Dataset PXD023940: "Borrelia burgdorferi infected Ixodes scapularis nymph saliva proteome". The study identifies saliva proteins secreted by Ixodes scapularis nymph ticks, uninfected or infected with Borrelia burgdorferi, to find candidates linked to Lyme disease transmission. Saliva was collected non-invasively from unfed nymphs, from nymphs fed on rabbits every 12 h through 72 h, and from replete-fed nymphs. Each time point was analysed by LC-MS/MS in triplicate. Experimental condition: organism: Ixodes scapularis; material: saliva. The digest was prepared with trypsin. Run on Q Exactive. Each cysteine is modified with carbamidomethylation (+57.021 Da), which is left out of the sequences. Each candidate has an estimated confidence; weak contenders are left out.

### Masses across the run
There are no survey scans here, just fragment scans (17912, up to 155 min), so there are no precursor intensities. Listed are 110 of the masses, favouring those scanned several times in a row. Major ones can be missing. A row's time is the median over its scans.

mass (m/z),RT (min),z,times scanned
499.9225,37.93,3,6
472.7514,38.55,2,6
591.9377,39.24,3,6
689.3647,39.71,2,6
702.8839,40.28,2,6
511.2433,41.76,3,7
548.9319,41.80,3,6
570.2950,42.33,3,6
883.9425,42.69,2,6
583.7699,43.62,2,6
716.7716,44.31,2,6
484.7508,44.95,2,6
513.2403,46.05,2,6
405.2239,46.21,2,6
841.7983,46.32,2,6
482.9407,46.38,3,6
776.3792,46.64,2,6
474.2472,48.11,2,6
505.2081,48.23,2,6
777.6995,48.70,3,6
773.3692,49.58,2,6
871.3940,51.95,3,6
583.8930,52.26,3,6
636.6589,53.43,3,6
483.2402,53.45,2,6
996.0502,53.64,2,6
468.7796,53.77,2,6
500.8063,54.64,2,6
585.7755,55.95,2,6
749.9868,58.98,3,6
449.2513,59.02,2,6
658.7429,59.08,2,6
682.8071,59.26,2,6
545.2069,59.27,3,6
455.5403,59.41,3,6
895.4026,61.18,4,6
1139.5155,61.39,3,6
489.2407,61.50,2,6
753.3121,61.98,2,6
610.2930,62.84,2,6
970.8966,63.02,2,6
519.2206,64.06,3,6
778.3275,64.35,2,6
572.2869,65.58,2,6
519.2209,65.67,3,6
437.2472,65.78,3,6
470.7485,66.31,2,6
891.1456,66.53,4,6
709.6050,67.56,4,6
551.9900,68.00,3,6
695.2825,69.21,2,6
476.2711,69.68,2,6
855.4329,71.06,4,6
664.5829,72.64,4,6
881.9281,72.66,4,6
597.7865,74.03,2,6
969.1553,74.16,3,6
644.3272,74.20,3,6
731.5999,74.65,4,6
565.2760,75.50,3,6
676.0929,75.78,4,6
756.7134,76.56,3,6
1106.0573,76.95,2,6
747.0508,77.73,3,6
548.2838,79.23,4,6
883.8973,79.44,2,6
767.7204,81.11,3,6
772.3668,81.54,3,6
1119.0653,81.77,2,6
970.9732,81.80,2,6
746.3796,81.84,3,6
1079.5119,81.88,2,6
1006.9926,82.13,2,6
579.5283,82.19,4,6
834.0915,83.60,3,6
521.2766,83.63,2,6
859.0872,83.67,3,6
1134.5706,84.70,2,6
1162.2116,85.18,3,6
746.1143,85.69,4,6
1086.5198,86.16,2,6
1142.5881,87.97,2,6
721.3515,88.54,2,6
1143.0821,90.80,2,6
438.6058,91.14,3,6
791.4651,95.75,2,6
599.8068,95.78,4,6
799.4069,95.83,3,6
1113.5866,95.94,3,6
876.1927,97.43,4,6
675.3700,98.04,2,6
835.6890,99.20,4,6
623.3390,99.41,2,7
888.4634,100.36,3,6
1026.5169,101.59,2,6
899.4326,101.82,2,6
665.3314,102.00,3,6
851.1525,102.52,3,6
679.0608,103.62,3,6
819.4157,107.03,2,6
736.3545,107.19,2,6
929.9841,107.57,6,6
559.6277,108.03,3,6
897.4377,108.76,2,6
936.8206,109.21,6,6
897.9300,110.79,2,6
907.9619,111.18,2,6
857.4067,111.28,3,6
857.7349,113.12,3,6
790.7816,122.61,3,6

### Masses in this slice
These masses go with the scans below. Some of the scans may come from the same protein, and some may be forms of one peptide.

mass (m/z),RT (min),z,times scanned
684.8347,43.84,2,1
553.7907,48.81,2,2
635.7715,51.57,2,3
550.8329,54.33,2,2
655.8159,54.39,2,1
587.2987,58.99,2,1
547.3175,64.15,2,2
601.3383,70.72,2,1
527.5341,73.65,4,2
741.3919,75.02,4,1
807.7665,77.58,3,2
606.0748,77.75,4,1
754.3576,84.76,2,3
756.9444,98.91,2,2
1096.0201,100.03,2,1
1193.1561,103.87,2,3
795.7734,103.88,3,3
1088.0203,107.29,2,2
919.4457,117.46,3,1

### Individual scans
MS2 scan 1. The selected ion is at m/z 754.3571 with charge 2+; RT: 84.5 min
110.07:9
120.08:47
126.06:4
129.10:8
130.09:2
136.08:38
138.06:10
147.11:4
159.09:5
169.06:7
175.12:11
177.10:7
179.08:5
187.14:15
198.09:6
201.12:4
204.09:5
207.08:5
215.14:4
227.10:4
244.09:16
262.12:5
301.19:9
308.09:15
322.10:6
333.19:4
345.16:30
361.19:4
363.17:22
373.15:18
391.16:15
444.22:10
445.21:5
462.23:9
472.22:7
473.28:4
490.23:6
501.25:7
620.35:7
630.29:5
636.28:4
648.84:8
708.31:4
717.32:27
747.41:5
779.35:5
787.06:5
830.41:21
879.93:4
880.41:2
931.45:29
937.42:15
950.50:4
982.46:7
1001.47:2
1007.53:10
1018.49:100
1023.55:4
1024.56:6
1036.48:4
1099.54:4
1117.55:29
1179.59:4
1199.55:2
Peptide call: EGGFVSTLSEYYR, 0.99
Source protein: Hemelipoglycoprotein, putative (IscW_ISCW012424, B7QGE3)
Fragment assignments: immonium F 120.08; immonium Y 136.08; b2-H2O 169.06; y1 175.12; internal-TL-CO 187.14; internal-LS 201.12; internal-TL 215.14; b3 244.09; internal-GGF 262.12; internal-GGFV 361.19; a4 363.17; b4-H2O 373.15; b4 391.16; a5 462.23; b5-H2O 472.22; b5 490.23; y3 501.25; y4 630.29; y5 717.32; y6 830.41; y7 931.45; y8 1018.49; y9-H2O 1099.54; y9 1117.55

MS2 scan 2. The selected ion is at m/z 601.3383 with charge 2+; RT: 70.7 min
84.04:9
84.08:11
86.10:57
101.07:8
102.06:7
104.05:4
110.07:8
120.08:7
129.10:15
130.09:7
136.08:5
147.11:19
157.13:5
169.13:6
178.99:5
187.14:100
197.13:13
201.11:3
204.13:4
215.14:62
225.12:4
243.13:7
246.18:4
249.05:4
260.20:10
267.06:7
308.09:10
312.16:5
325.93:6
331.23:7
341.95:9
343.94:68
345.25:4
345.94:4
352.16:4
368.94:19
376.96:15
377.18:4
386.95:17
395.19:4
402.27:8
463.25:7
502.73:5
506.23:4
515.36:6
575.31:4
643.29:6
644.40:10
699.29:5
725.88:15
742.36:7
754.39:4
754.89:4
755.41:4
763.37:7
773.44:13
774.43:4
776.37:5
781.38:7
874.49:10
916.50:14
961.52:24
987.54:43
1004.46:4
Peptide call: TLADEDVLVVK, 0.99
Source protein: Protein disulfide-isomerase (8024633, B7P4U1)
Fragment assignments: immonium E-H2O 84.04; immonium K-NH3 84.08; immonium L/I 86.10; immonium E 102.06; y1-H2O 129.10; y1-NH3 130.09; y1 147.11; a2 187.14; b2-H2O 197.13; b2 215.14; y2 246.18; y3 345.25; y8 916.50; y9 987.54
Further peaks fit a co-eluting peptide: ELSTEELAALK, charge 2, m/z 602.33; its peaks: b2 243.13; y2 260.20; y3 331.23; y4 402.27; y5 515.36; y6 644.40; y7 773.44; y8 874.49; y9 961.52

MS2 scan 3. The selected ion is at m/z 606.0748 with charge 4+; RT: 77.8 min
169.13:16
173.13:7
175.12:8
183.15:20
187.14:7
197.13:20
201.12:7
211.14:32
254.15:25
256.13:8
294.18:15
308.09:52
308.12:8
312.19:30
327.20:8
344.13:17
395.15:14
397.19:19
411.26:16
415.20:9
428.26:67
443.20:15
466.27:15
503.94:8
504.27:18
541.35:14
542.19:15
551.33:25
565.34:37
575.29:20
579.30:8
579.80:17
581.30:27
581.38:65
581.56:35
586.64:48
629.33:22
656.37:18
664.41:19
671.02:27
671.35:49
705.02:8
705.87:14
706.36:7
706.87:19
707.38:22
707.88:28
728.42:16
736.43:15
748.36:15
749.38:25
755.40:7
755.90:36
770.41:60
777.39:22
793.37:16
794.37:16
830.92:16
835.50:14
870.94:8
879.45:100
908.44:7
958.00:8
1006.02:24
Peptide call: VPLTPGVPYSHTAHEVELFTVK, 0.90
Source protein: Hemelipoglycoprotein, putative (IscW_ISCW012424, B7QGE3)
Fragment assignments: a2 169.13; b2 197.13; internal-PGV 254.15; internal-TPG 256.13; internal-PLT-H2O 294.18; internal-PLT 312.19; b4 411.26; internal-PLTPG 466.27; b6 565.34; y15+++ 586.64; b7 664.41; y18+++ 671.02; y18+++ 13C 671.35; y12++ 705.87; y6 736.43; y13++ 749.38; y14++ 830.92; y7 835.50; y15-NH3++ 870.94; y15++ 879.45; y18++ 1006.02

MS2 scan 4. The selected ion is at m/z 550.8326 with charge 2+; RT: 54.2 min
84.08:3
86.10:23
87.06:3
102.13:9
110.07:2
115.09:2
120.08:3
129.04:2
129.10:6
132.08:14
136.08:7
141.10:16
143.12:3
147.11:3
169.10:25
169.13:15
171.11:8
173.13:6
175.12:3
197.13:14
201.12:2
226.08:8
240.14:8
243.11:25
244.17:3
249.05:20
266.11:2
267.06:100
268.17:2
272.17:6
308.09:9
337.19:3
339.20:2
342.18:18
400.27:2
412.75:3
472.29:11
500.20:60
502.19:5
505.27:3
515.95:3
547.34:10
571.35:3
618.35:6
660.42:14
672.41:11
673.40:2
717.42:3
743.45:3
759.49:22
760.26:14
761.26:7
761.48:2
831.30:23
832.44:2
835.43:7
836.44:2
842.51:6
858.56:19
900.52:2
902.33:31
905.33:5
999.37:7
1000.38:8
Peptide call: NQVVLFRPK, 0.99
Source protein: Protein disulfide-isomerase (8024633, B7P4U1)
Fragment assignments: immonium K-NH3 84.08; immonium L/I 86.10; a1 87.06; immonium F 120.08; y1-H2O 129.10; y1 147.11; b2-NH3 226.08; b2 243.11; y2 244.17; b3 342.18; y3 400.27; y4 547.34; y5 660.42; y6 759.49; y7 858.56

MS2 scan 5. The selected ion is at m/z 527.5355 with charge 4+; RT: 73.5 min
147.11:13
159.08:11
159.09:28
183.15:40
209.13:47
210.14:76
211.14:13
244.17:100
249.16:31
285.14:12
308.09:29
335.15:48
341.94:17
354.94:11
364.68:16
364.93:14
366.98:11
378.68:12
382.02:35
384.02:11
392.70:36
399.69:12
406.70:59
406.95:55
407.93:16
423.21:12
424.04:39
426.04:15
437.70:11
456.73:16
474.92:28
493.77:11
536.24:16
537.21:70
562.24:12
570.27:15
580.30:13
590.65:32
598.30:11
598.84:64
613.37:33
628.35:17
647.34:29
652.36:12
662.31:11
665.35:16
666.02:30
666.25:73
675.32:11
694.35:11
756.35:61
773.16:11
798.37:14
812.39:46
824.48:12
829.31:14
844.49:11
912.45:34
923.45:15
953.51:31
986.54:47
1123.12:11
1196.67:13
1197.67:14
Peptide call: IYNHFHVPIYSHLLEPK, 0.90
Source protein: Hemelipoglycoprotein, putative (IscW_ISCW012424, B7QGE3)
Fragment assignments: y1 147.11; y2 244.17; a2 249.16; b6++ 406.70; y8++ 493.77; internal-YNHF 562.24; internal-PIYSH 598.30; y10++ 598.84; y16+++ 665.35; b5 675.32; b6 812.39; y8 986.54; y10 1196.67; y10 13C 1197.67

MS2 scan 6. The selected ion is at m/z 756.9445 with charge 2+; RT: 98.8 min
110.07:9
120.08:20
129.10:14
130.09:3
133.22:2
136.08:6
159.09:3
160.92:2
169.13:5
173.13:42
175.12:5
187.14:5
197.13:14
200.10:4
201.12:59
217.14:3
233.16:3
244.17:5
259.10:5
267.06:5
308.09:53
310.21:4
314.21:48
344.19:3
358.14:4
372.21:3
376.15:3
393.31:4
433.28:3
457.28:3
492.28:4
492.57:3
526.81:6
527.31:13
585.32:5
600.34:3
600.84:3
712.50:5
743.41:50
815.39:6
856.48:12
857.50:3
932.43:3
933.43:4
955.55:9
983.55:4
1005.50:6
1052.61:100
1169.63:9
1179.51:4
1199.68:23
Peptide call: TVIFPVIPLATGER, 0.99
Source protein: Alpha-macroglobulin, putative (IscW_ISCW020810, B7PXK8)
Fragment assignments: immonium F 120.08; internal-PV-CO 169.13; a2 173.13; y1 175.12; internal-PV 197.13; b2 201.12; internal-PVI 310.21; b3 314.21; internal-FPV 344.19; y7++ 372.21; internal-VIFP 457.28; y10++ 526.81; y11++ 600.34; y11++ 13C 600.84; y7 743.41; y8 856.48; y9 955.55; y10 1052.61; y11 1199.68

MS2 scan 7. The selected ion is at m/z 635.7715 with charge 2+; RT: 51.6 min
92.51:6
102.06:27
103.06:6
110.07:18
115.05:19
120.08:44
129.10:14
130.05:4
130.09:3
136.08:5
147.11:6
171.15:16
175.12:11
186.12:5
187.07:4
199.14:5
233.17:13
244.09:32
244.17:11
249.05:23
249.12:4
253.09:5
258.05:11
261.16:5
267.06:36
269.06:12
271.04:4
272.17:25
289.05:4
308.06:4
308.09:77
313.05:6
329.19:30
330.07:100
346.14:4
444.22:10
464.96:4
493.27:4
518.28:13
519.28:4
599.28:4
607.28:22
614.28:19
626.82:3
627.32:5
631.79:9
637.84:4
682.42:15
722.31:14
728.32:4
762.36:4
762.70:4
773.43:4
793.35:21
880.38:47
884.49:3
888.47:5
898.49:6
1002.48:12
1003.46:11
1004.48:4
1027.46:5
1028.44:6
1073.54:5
Peptide call: GGEFSADYN(+0.98)GPR, 0.99
Source protein: Protein disulfide-isomerase (8024633, B7P4U1)
Fragment assignments: immonium E 102.06; b2 115.05; immonium F 120.08; immonium Y 136.08; y1 175.12; b3 244.09; y2 272.17; y3 329.19; y4 444.22; y5 607.28; y6 722.31; y7 793.35; y8 880.38; y9 1027.46

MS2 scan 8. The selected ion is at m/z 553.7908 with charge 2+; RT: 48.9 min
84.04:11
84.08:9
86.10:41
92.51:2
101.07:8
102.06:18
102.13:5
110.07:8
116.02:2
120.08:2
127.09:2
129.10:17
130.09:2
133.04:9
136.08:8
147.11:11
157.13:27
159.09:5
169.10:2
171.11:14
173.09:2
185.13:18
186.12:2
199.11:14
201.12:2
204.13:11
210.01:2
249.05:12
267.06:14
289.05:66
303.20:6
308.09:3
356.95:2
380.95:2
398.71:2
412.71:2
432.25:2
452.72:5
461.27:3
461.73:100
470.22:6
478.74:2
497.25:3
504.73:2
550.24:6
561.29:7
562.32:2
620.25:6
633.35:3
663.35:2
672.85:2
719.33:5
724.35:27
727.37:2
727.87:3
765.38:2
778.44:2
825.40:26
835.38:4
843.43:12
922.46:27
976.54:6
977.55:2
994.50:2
Peptide call: LAPTYEEVGK, 0.99
Source protein: Protein disulfide-isomerase (8024633, B7P4U1)
Fragment assignments: immonium E-H2O 84.04; immonium K-NH3 84.08; immonium L/I 86.10; immonium E 102.06; y1-H2O 129.10; y1-NH3 130.09; immonium Y 136.08; y1 147.11; a2 157.13; internal-AP 169.10; internal-PT-CO 171.11; b2 185.13; y2-H2O 186.12; internal-PT 199.11; y2 204.13; y3 303.20; y4 432.25; y8-H2O++ 452.72; y8++ 461.73; y9++ 497.25; y5 561.29; y6 724.35; y7 825.40; y8 922.46

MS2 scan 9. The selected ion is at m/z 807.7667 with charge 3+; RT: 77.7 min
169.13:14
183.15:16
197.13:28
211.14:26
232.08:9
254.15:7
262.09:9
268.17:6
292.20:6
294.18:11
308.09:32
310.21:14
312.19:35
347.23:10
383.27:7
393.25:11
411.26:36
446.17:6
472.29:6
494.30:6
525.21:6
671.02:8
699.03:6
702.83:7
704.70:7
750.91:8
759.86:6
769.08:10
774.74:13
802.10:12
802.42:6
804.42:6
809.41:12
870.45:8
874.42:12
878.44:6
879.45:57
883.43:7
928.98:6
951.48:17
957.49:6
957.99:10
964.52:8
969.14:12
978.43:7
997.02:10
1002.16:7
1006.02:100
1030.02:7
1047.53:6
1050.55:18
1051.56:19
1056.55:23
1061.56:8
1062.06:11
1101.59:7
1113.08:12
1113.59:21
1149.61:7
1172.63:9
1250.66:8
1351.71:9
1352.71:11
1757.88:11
The same neutral mass as scan 3, at another charge and at about the same time. The peaks in common include that scan's b2, b4, y15++ and y18++.
Peptide call: VPLTPGVPYSHTAHEVELFTVK, 0.99
Source protein: Hemelipoglycoprotein, putative (IscW_ISCW012424, B7QGE3)
Fragment assignments: a2 169.13; internal-PL-CO 183.15; b2 197.13; internal-PL 211.14; internal-PGV 254.15; b3-H2O 292.20; internal-PLT-H2O 294.18; b3 310.21; internal-PLT 312.19; y3 347.23; a4 383.27; b4-H2O 393.25; b4 411.26; y4 494.30; y19+++ 704.70; y21+++ 774.74; precursor-NH3+++ 802.10; y15-H2O++ 870.45; y15++ 879.45; y16++ 928.98; y17++ 957.49; y17++ 13C 957.99; y8 964.52; y18-H2O++ 997.02; y18++ 1006.02; y19-H2O++ 1047.53; y19++ 1056.55; y9 1101.59; y20++ 1113.08; y20++ 13C 1113.59; y10 1172.63; y15 1757.88

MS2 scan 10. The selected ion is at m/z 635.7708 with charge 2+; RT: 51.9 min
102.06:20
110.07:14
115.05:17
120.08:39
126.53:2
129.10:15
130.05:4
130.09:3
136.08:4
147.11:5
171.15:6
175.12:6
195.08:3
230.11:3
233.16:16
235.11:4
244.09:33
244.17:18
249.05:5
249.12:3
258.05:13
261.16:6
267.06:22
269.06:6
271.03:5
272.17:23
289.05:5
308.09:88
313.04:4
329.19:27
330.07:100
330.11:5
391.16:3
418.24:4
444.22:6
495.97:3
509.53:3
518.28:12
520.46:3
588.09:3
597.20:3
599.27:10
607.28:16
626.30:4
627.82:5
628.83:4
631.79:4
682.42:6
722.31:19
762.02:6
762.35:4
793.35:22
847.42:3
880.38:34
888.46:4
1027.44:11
Same precursor as scan 7 and at about the same time. Shared peaks include that scan's y2, y3, y4, y5, y6, y7, y8 and y9.
Peptide call: GGEFSADYN(+0.98)GPR, 0.99
Source protein: Protein disulfide-isomerase (8024633, B7P4U1)
Fragment assignments: immonium E 102.06; b2 115.05; immonium F 120.08; immonium Y 136.08; y1 175.12; b3 244.09; y2 272.17; y3 329.19; b4 391.16; y4 444.22; y5 607.28; y6 722.31; y7 793.35; y8 880.38; y9 1027.44

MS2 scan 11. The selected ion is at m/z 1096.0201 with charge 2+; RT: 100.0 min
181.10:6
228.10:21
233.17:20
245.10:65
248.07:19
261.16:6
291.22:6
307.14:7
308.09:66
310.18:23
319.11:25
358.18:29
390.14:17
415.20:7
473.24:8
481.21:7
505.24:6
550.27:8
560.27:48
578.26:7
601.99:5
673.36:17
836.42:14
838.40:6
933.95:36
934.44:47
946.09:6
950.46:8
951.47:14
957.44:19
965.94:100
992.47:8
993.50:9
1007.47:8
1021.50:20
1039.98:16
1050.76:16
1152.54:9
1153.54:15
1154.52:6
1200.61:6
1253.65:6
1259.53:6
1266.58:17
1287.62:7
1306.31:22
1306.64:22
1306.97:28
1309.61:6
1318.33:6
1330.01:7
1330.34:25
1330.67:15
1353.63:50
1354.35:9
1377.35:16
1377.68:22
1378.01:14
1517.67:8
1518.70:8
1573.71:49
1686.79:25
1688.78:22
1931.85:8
Peptide call: IFPM(+15.99)LGYSNMANYISYYK, 0.99
Source protein: Hemelipoglycoprotein, putative (IscW_ISCW012424, B7QGE3)
Fragment assignments: a2 233.17; b2 261.16; y2 310.18; internal-PM(+15.99)L 358.18; internal-PM(+15.99)LG 415.20; y3 473.24; b4 505.24; y4 560.27; internal-PM(+15.99)LGY 578.26; y5 673.36; y6 836.42; y16-CH4SO++ 933.95; y16-CH4SO++ 13C 934.44; y7 950.46; y16-NH3++ 957.44; y16++ 965.94; y8 1021.50; y9 1152.54; y10 1266.58; y11 1353.63; b13 1518.70; y13 1573.71; y14 1686.79

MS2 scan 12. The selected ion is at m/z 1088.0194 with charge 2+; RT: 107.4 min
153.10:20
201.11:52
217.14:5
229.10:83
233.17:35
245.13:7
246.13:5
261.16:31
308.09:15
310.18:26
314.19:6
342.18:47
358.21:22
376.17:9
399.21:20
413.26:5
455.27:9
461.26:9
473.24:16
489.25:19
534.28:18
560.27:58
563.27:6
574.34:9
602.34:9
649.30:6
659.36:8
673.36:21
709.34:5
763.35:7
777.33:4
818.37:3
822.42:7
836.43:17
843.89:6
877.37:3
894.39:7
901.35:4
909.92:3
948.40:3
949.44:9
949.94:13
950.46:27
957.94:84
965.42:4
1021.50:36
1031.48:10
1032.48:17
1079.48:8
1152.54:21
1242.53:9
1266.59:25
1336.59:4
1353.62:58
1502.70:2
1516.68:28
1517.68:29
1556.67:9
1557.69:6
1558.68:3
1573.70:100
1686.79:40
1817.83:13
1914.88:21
Relative to scan 11, this peptide measures about 16.00 Da lighter. The peaks in common include scan 11's y6, y7, y8, y9, y10, y11, y13 and y14. Shifted by that mass, divided by the ion's charge: scan 11's b4 to 489.25, y16++ to 957.94.
Peptide call: IFPMLGYSNMANYISYYK, 0.99
Source protein: Hemelipoglycoprotein, putative (IscW_ISCW012424, B7QGE3)
Fragment assignments: internal-PM-CO 201.11; internal-FP-CO 217.14; internal-PM 229.10; a2 233.17; internal-FP 245.13; b2 261.16; y2 310.18; internal-PML 342.18; b3 358.21; internal-FPM 376.17; internal-PMLG 399.21; a4 461.26; y3 473.24; b4 489.25; y4 560.27; a5 574.34; b5 602.34; internal-PMLGYS 649.30; b6 659.36; y5 673.36; b7 822.42; y6 836.43; y14++ 843.89; y16-NH3++ 949.44; y16-NH3++ 13C 949.94; y7 950.46; y16++ 957.94; y8 1021.50; y17++ 1031.48; y9 1152.54; y10 1266.59; y11-NH3 1336.59; y11 1353.62; y12 1516.68; y12 13C 1517.68; y13-NH3 1556.67; y13 1573.70; y14 1686.79; y15 1817.83; y16 1914.88

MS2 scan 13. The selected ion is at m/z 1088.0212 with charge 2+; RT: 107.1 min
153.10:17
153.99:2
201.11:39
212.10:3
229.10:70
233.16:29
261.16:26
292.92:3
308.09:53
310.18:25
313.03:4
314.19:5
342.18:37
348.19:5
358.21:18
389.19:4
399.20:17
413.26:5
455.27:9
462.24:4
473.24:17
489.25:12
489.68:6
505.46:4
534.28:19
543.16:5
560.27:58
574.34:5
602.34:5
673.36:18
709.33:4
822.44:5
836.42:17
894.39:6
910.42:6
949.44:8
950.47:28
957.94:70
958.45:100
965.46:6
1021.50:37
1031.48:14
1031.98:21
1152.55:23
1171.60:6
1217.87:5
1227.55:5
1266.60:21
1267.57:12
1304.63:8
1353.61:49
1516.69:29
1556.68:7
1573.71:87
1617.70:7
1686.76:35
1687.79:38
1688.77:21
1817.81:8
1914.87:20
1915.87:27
Same precursor as scan 12 and at about the same time. The peaks in common include that scan's y11, y12, y13, y14, y15, y16, y16++ and y17++.
Peptide call: IFPMLGYSNMANYISYYK, 0.99
Source protein: Hemelipoglycoprotein, putative (IscW_ISCW012424, B7QGE3)
Fragment assignments: internal-PM-CO 201.11; internal-PM 229.10; a2 233.16; b2 261.16; y2 310.18; internal-PML 342.18; b3 358.21; internal-PMLG 399.20; internal-ANYI 462.24; y3 473.24; b4 489.25; y4 560.27; b5 602.34; y5 673.36; y6 836.42; y16-NH3++ 949.44; y7 950.47; y16++ 957.94; y16++ 13C 958.45; y8 1021.50; y17++ 1031.48; y17++ 13C 1031.98; y9 1152.55; y10 1266.60; y11 1353.61; y12 1516.69; y13-NH3 1556.68; y13 1573.71; y14 1686.76; y15 1817.81; y16 1914.87; y16 13C 1915.87

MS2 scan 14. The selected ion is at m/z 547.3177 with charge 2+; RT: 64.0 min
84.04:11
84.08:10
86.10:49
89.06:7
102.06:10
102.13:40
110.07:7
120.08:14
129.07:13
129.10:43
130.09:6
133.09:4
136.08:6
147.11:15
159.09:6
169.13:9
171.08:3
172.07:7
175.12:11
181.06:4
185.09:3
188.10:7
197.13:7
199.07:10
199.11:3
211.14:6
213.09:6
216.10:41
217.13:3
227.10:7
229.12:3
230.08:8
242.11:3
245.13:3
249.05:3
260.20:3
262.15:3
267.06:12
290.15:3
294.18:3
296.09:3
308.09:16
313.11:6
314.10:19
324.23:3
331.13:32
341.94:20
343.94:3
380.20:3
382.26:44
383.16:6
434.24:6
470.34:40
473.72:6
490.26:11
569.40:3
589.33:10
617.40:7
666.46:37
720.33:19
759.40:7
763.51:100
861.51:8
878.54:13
Peptide call: TNDPPVPLIK, 0.99
Source protein: Protein disulfide-isomerase (8024633, B7P4U1)
Fragment assignments: immonium K-NH3 84.08; immonium L/I 86.10; y1-H2O 129.10; y1-NH3 130.09; y1 147.11; internal-PV-CO 169.13; internal-DP-CO 185.09; a2 188.10; internal-PV 197.13; b2-NH3 199.07; internal-PL 211.14; internal-DP 213.09; b2 216.10; internal-ND 230.08; y2 260.20; internal-PPV 294.18; b3-H2O 313.11; b3-NH3 314.10; internal-PLI 324.23; b3 331.13; y7++ 382.26; y4 470.34; y5 569.40; internal-PPVPLI 617.40; y6 666.46; y7 763.51; y8-NH3 861.51; y8 878.54

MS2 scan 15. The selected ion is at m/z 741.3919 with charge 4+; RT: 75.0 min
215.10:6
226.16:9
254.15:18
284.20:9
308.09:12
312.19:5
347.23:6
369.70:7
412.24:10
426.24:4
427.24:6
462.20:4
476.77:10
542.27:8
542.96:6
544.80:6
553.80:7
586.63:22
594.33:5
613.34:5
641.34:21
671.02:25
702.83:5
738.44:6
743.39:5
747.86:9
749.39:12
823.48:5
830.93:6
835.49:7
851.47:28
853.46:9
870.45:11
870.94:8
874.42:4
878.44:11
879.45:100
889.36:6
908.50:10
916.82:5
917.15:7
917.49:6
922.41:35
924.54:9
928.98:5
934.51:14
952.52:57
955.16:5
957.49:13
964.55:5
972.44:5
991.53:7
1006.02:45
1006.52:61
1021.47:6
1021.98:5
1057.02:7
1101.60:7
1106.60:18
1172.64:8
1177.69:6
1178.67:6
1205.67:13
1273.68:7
Relative to scan 9, this peptide measures about 541.26 Da heavier. Recurring here: that scan's y3, y9, y10, y15++, y16++, y17++ and y18++. Moved by the same mass, divided by the ion's charge: scan 9's b3 to 851.47 (b8 here), b4 to 952.52 (b9 here), y21+++ to 955.16 (y26+++ here).
Peptide call: VDGNRVPLTPGVPYSHTAHEVELFTVK, 0.99
Source protein: Hemelipoglycoprotein, putative (IscW_ISCW012424, B7QGE3)
Fragment assignments: b2 215.10; internal-PGV 254.15; internal-PLT 312.19; y3 347.23; b7++ 369.70; b8++ 426.24; b9++ 476.77; b5 542.27; b11-H2O++ 544.80; b11++ 553.80; y15+++ 586.63; b12-H2O++ 594.33; a6 613.34; b6 641.34; y18+++ 671.02; y13++ 749.39; a8 823.48; y14++ 830.93; y7 835.49; b8 851.47; y15-H2O++ 870.45; y15-NH3++ 870.94; y15++ 879.45; y25+++ 916.82; y16++ 928.98; b9-H2O 934.51; b9 952.52; y26+++ 955.16; y17++ 957.49; y18++ 1006.02; y18++ 13C 1006.52; y9 1101.60; b11 1106.60; y10 1172.64; b12 1205.67; y11 1273.68

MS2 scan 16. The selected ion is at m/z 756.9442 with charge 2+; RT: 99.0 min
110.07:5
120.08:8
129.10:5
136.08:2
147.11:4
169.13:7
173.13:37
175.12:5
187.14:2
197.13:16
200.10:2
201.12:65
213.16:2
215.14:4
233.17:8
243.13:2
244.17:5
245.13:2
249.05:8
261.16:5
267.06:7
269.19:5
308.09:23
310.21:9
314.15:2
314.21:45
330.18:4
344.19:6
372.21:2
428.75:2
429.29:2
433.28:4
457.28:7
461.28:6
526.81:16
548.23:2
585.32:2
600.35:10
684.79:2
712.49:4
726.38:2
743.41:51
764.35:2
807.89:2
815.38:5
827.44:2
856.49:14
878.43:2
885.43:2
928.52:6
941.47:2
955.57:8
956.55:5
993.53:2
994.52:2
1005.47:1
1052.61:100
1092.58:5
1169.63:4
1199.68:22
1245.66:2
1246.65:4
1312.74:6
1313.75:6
Same precursor as scan 6 and at about the same time. Shared peaks include that scan's y7, y7++, y8, y9, y10, y10++, y11 and y11++.
Peptide call: TVIFPVIPLATGER, 0.99
Source protein: Alpha-macroglobulin, putative (IscW_ISCW020810, B7PXK8)
Fragment assignments: immonium F 120.08; internal-PV-CO 169.13; a2 173.13; y1 175.12; internal-PV 197.13; b2 201.12; internal-VI 213.16; internal-IF-CO 233.17; internal-FP 245.13; internal-IF 261.16; internal-PVI 310.21; b3 314.21; y7++ 372.21; y8++ 428.75; a4 433.28; internal-VIFP 457.28; b4 461.28; y10++ 526.81; y11++ 600.35; y7-NH3 726.38; y7 743.41; y8 856.49; y9 955.57; y10 1052.61; y11 1199.68

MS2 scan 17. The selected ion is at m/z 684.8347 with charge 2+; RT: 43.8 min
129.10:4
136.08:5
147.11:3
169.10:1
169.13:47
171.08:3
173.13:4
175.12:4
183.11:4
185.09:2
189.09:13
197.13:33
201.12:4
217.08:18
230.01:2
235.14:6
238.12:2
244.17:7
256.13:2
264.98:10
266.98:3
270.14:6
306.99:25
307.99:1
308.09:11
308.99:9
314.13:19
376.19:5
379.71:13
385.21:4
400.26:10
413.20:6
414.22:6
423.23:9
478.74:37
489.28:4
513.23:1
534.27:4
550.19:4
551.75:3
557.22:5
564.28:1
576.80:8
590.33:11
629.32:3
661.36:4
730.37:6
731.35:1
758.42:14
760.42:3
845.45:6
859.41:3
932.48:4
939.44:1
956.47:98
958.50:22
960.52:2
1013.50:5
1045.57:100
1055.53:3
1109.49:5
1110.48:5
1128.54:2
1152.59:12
Peptide call: SEPVPETNDGPVK, 0.99
Source protein: Protein disulfide-isomerase (8024633, B7P4U1)
Fragment assignments: y1-H2O 129.10; y1 147.11; a2 189.09; b2 217.08; b3 314.13; a4 385.21; y4 400.26; b4 413.20; internal-EPVP 423.23; y9++ 478.74; internal-PETND 557.22; y11++ 576.80; y6 629.32; y7 730.37; y8 859.41; y9-NH3 939.44; y9 956.47; y10 1055.53; y11 1152.59

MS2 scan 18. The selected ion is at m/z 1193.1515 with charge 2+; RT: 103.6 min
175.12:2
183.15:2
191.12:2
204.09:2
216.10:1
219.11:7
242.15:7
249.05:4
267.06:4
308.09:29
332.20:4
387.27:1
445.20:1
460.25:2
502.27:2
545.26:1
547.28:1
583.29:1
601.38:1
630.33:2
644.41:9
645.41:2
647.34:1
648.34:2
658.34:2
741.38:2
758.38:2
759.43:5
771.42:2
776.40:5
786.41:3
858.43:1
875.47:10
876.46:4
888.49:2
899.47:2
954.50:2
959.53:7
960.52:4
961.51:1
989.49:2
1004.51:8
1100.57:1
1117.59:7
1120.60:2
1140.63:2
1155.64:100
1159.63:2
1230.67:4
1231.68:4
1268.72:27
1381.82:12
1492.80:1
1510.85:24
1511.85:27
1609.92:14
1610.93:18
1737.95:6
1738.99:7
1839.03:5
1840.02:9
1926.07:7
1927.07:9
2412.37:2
Peptide call: AFIQSTQVELLPVAEDSGLVLR, 0.99
Source protein: Hemelipoglycoprotein, putative (IscW_ISCW012424, B7QGE3)
Fragment assignments: y1 175.12; a2 191.12; internal-QS 216.10; b2 219.11; internal-IQ 242.15; b3 332.20; y3 387.27; internal-QSTQ 445.20; b4 460.25; b5 547.28; b6-H2O 630.33; y6 644.41; b6 648.34; b7-H2O 758.38; y7 759.43; b7 776.40; b8-NH3 858.43; b8 875.47; y8 888.49; y9 959.53; b9 1004.51; b10-NH3 1100.57; b10 1117.59; y11 1155.64; b11 1230.67; b11 13C 1231.68; y12 1268.72; y13 1381.82; y14 1510.85; y14 13C 1511.85; y15 1609.92; y15 13C 1610.93; y16 1737.95; y17 1839.03; y17 13C 1840.02; y18 1926.07; y18 13C 1927.07

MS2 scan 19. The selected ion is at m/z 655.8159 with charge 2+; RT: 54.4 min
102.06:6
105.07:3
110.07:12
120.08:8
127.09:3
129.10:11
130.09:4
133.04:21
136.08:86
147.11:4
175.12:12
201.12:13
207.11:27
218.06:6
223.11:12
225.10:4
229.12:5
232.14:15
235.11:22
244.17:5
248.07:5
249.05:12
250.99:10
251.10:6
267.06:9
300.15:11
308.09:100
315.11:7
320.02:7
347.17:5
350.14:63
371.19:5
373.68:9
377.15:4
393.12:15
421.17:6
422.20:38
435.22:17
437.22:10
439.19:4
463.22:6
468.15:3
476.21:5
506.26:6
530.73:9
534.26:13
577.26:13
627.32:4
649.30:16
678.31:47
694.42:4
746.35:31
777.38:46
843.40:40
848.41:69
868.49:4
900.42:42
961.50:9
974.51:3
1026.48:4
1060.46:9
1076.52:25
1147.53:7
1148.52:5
Peptide call: YADIAVTTEDGR, 0.99
Source protein: Hemelipoglycoprotein, putative (IscW_ISCW012424, B7QGE3)
Fragment assignments: immonium E 102.06; immonium Y 136.08; y1 175.12; internal-VT 201.12; a2 207.11; internal-DI 229.12; y2 232.14; b2 235.11; internal-ADI 300.15; y3 347.17; b3 350.14; internal-ADIA 371.19; a4 435.22; b4 463.22; y4 476.21; a5 506.26; b5 534.26; y5 577.26; y6 678.31; y7 777.38; y8 848.41; y9 961.50; y10 1076.52
Further peaks fit a co-eluting peptide: YSCGPPPDFDR, charge 2, m/z 655.78; its peaks: b2 251.10; y3 437.22; b4 468.15; y5 649.30; y6 746.35; y7 843.40; y8 900.42; y9 1060.46

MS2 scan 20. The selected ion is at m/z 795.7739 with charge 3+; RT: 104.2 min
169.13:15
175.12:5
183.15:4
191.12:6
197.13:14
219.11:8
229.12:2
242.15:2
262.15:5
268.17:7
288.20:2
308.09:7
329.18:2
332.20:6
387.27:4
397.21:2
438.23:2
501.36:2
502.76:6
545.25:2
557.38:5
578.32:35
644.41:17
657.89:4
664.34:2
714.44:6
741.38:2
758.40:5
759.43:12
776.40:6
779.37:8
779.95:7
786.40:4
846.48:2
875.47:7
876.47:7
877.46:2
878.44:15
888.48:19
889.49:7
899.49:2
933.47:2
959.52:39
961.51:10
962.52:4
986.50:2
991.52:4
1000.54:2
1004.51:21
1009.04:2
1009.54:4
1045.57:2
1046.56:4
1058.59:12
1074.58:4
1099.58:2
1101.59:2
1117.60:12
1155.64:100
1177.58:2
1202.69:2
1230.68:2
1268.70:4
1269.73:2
Same neutral mass as scan 18, in a different charge state. The peaks in common include scan 18's b11, y1, y3, y6, y7, y8, y9 and y11.
Peptide call: AFIQSTQVELLPVAEDSGLVLR, 0.99
Source protein: Hemelipoglycoprotein, putative (IscW_ISCW012424, B7QGE3)
Fragment assignments: internal-PV-CO 169.13; y1 175.12; a2 191.12; internal-PV 197.13; b2 219.11; internal-VE 229.12; internal-IQ 242.15; internal-PVA 268.17; y2 288.20; internal-IQS 329.18; b3 332.20; y3 387.27; internal-PVAE 397.21; y5 557.38; y11++ 578.32; y6 644.41; y7 759.43; b7 776.40; b8 875.47; b8 13C 876.47; y8 888.48; y9 959.52; b9-H2O 986.50; b9 1004.51; y10 1058.59; b10-H2O 1099.58; y11 1155.64; b11 1230.68

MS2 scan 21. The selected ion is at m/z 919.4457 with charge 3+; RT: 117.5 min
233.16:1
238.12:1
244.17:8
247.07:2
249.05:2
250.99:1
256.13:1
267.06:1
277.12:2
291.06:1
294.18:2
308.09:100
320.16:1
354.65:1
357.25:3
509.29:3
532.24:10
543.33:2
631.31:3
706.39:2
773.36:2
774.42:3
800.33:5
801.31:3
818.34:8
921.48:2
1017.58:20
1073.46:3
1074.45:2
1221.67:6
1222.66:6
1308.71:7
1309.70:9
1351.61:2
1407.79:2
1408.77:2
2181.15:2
Peptide call: MDATANDVPSAFEVSGFPTLYWLPK, 0.99
Source protein: Protein disulfide-isomerase (8024633, B7P4U1)
Fragment assignments: internal-PSA-H2O 238.12; y2 244.17; b2 247.07; internal-PSA 256.13; y3 357.25; y8++ 509.29; internal-PSAFE 532.24; y4 543.33; internal-PSAFEV 631.31; y5 706.39; internal-PTLYWL 774.42; b8-H2O 800.33; b8-NH3 801.31; b8 818.34; y16++ 921.48; y8 1017.58; b11 1073.46; y10 1221.67; y10 13C 1222.66; y11 1308.71; y11 13C 1309.70

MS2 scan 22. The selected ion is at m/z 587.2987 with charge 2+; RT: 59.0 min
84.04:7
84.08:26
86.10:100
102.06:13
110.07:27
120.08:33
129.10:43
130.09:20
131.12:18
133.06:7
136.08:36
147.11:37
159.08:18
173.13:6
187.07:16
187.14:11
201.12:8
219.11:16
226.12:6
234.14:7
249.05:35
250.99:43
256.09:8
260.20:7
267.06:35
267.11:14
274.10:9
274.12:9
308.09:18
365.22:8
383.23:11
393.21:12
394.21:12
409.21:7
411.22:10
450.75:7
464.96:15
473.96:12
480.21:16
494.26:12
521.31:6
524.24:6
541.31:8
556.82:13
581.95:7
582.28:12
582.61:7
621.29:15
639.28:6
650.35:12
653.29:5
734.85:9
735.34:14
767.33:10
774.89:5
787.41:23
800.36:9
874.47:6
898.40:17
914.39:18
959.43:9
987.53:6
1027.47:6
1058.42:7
Peptide call: DASLHENFLK, 0.99
Source protein: Protein disulfide-isomerase (8024633, B7P4U1)
Fragment assignments: immonium E-H2O 84.04; immonium K-NH3 84.08; immonium L/I 86.10; immonium E 102.06; immonium H 110.07; immonium F 120.08; y1-H2O 129.10; y1-NH3 130.09; y1 147.11; a2 159.08; internal-SL-CO 173.13; b2 187.07; internal-SL 201.12; b3-H2O 256.09; y2 260.20; b3 274.10; y6++ 394.21; y7++ 450.75; y8++ 494.26; y4 521.31; b5 524.24; y5 650.35; b6 653.29; b7 767.33; y6 787.41; b8 914.39; y8 987.53; b9 1027.47
Further peaks fit a co-eluting peptide: LCYNPDFDK, charge 2, m/z 586.26; its peaks: b2 274.12; y3 409.21; y5 621.29; y7 898.40; y8 1058.42

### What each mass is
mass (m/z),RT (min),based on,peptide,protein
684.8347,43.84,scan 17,SEPVPETNDGPVK,Protein disulfide-isomerase (B7P4U1)
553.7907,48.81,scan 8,LAPTYEEVGK,Protein disulfide-isomerase (B7P4U1)
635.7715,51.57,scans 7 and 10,GGEFSADYN(+0.98)GPR,Protein disulfide-isomerase (B7P4U1)
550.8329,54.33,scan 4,NQVVLFRPK,Protein disulfide-isomerase (B7P4U1)
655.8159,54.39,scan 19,YADIAVTTEDGR,"Hemelipoglycoprotein, putative (B7QGE3)"
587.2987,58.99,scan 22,DASLHENFLK,Protein disulfide-isomerase (B7P4U1)
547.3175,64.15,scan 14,TNDPPVPLIK,Protein disulfide-isomerase (B7P4U1)
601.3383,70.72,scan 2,TLADEDVLVVK,Protein disulfide-isomerase (B7P4U1)
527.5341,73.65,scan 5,IYNHFHVPIYSHLLEPK,"Hemelipoglycoprotein, putative (B7QGE3)"
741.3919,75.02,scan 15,VDGNRVPLTPGVPYSHTAHEVELFTVK,"Hemelipoglycoprotein, putative (B7QGE3)"
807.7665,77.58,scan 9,VPLTPGVPYSHTAHEVELFTVK,"Hemelipoglycoprotein, putative (B7QGE3)"
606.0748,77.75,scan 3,VPLTPGVPYSHTAHEVELFTVK,"Hemelipoglycoprotein, putative (B7QGE3)"
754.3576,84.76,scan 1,EGGFVSTLSEYYR,"Hemelipoglycoprotein, putative (B7QGE3)"
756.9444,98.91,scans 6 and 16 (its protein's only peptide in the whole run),TVIFPVIPLATGER,"Alpha-macroglobulin, putative (B7PXK8) (rests on one peptide)"
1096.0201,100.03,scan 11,IFPM(+15.99)LGYSNMANYISYYK,"Hemelipoglycoprotein, putative (B7QGE3)"
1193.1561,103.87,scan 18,AFIQSTQVELLPVAEDSGLVLR,"Hemelipoglycoprotein, putative (B7QGE3)"
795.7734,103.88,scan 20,AFIQSTQVELLPVAEDSGLVLR,"Hemelipoglycoprotein, putative (B7QGE3)"
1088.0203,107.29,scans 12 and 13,IFPMLGYSNMANYISYYK,"Hemelipoglycoprotein, putative (B7QGE3)"
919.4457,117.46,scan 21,MDATANDVPSAFEVSGFPTLYWLPK,Protein disulfide-isomerase (B7P4U1)

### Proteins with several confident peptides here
- Scans 1, 3, 5, 9, 11, 12, 13, 15, 18, 19 and 20: 7 peptides of Hemelipoglycoprotein, putative (IscW_ISCW012424, B7QGE3). These scans cover residues 1064-1076, 1095-1141 and 1198-1246 of its 1325 residues.
- Scans 2, 4, 7, 8, 10, 14, 17, 21 and 22: 8 peptides of Protein disulfide-isomerase (8024633, B7P4U1). These scans cover residues 64-73, 101-112, 157-166, 193-201, 351-363 and 396-441 of its 486 residues.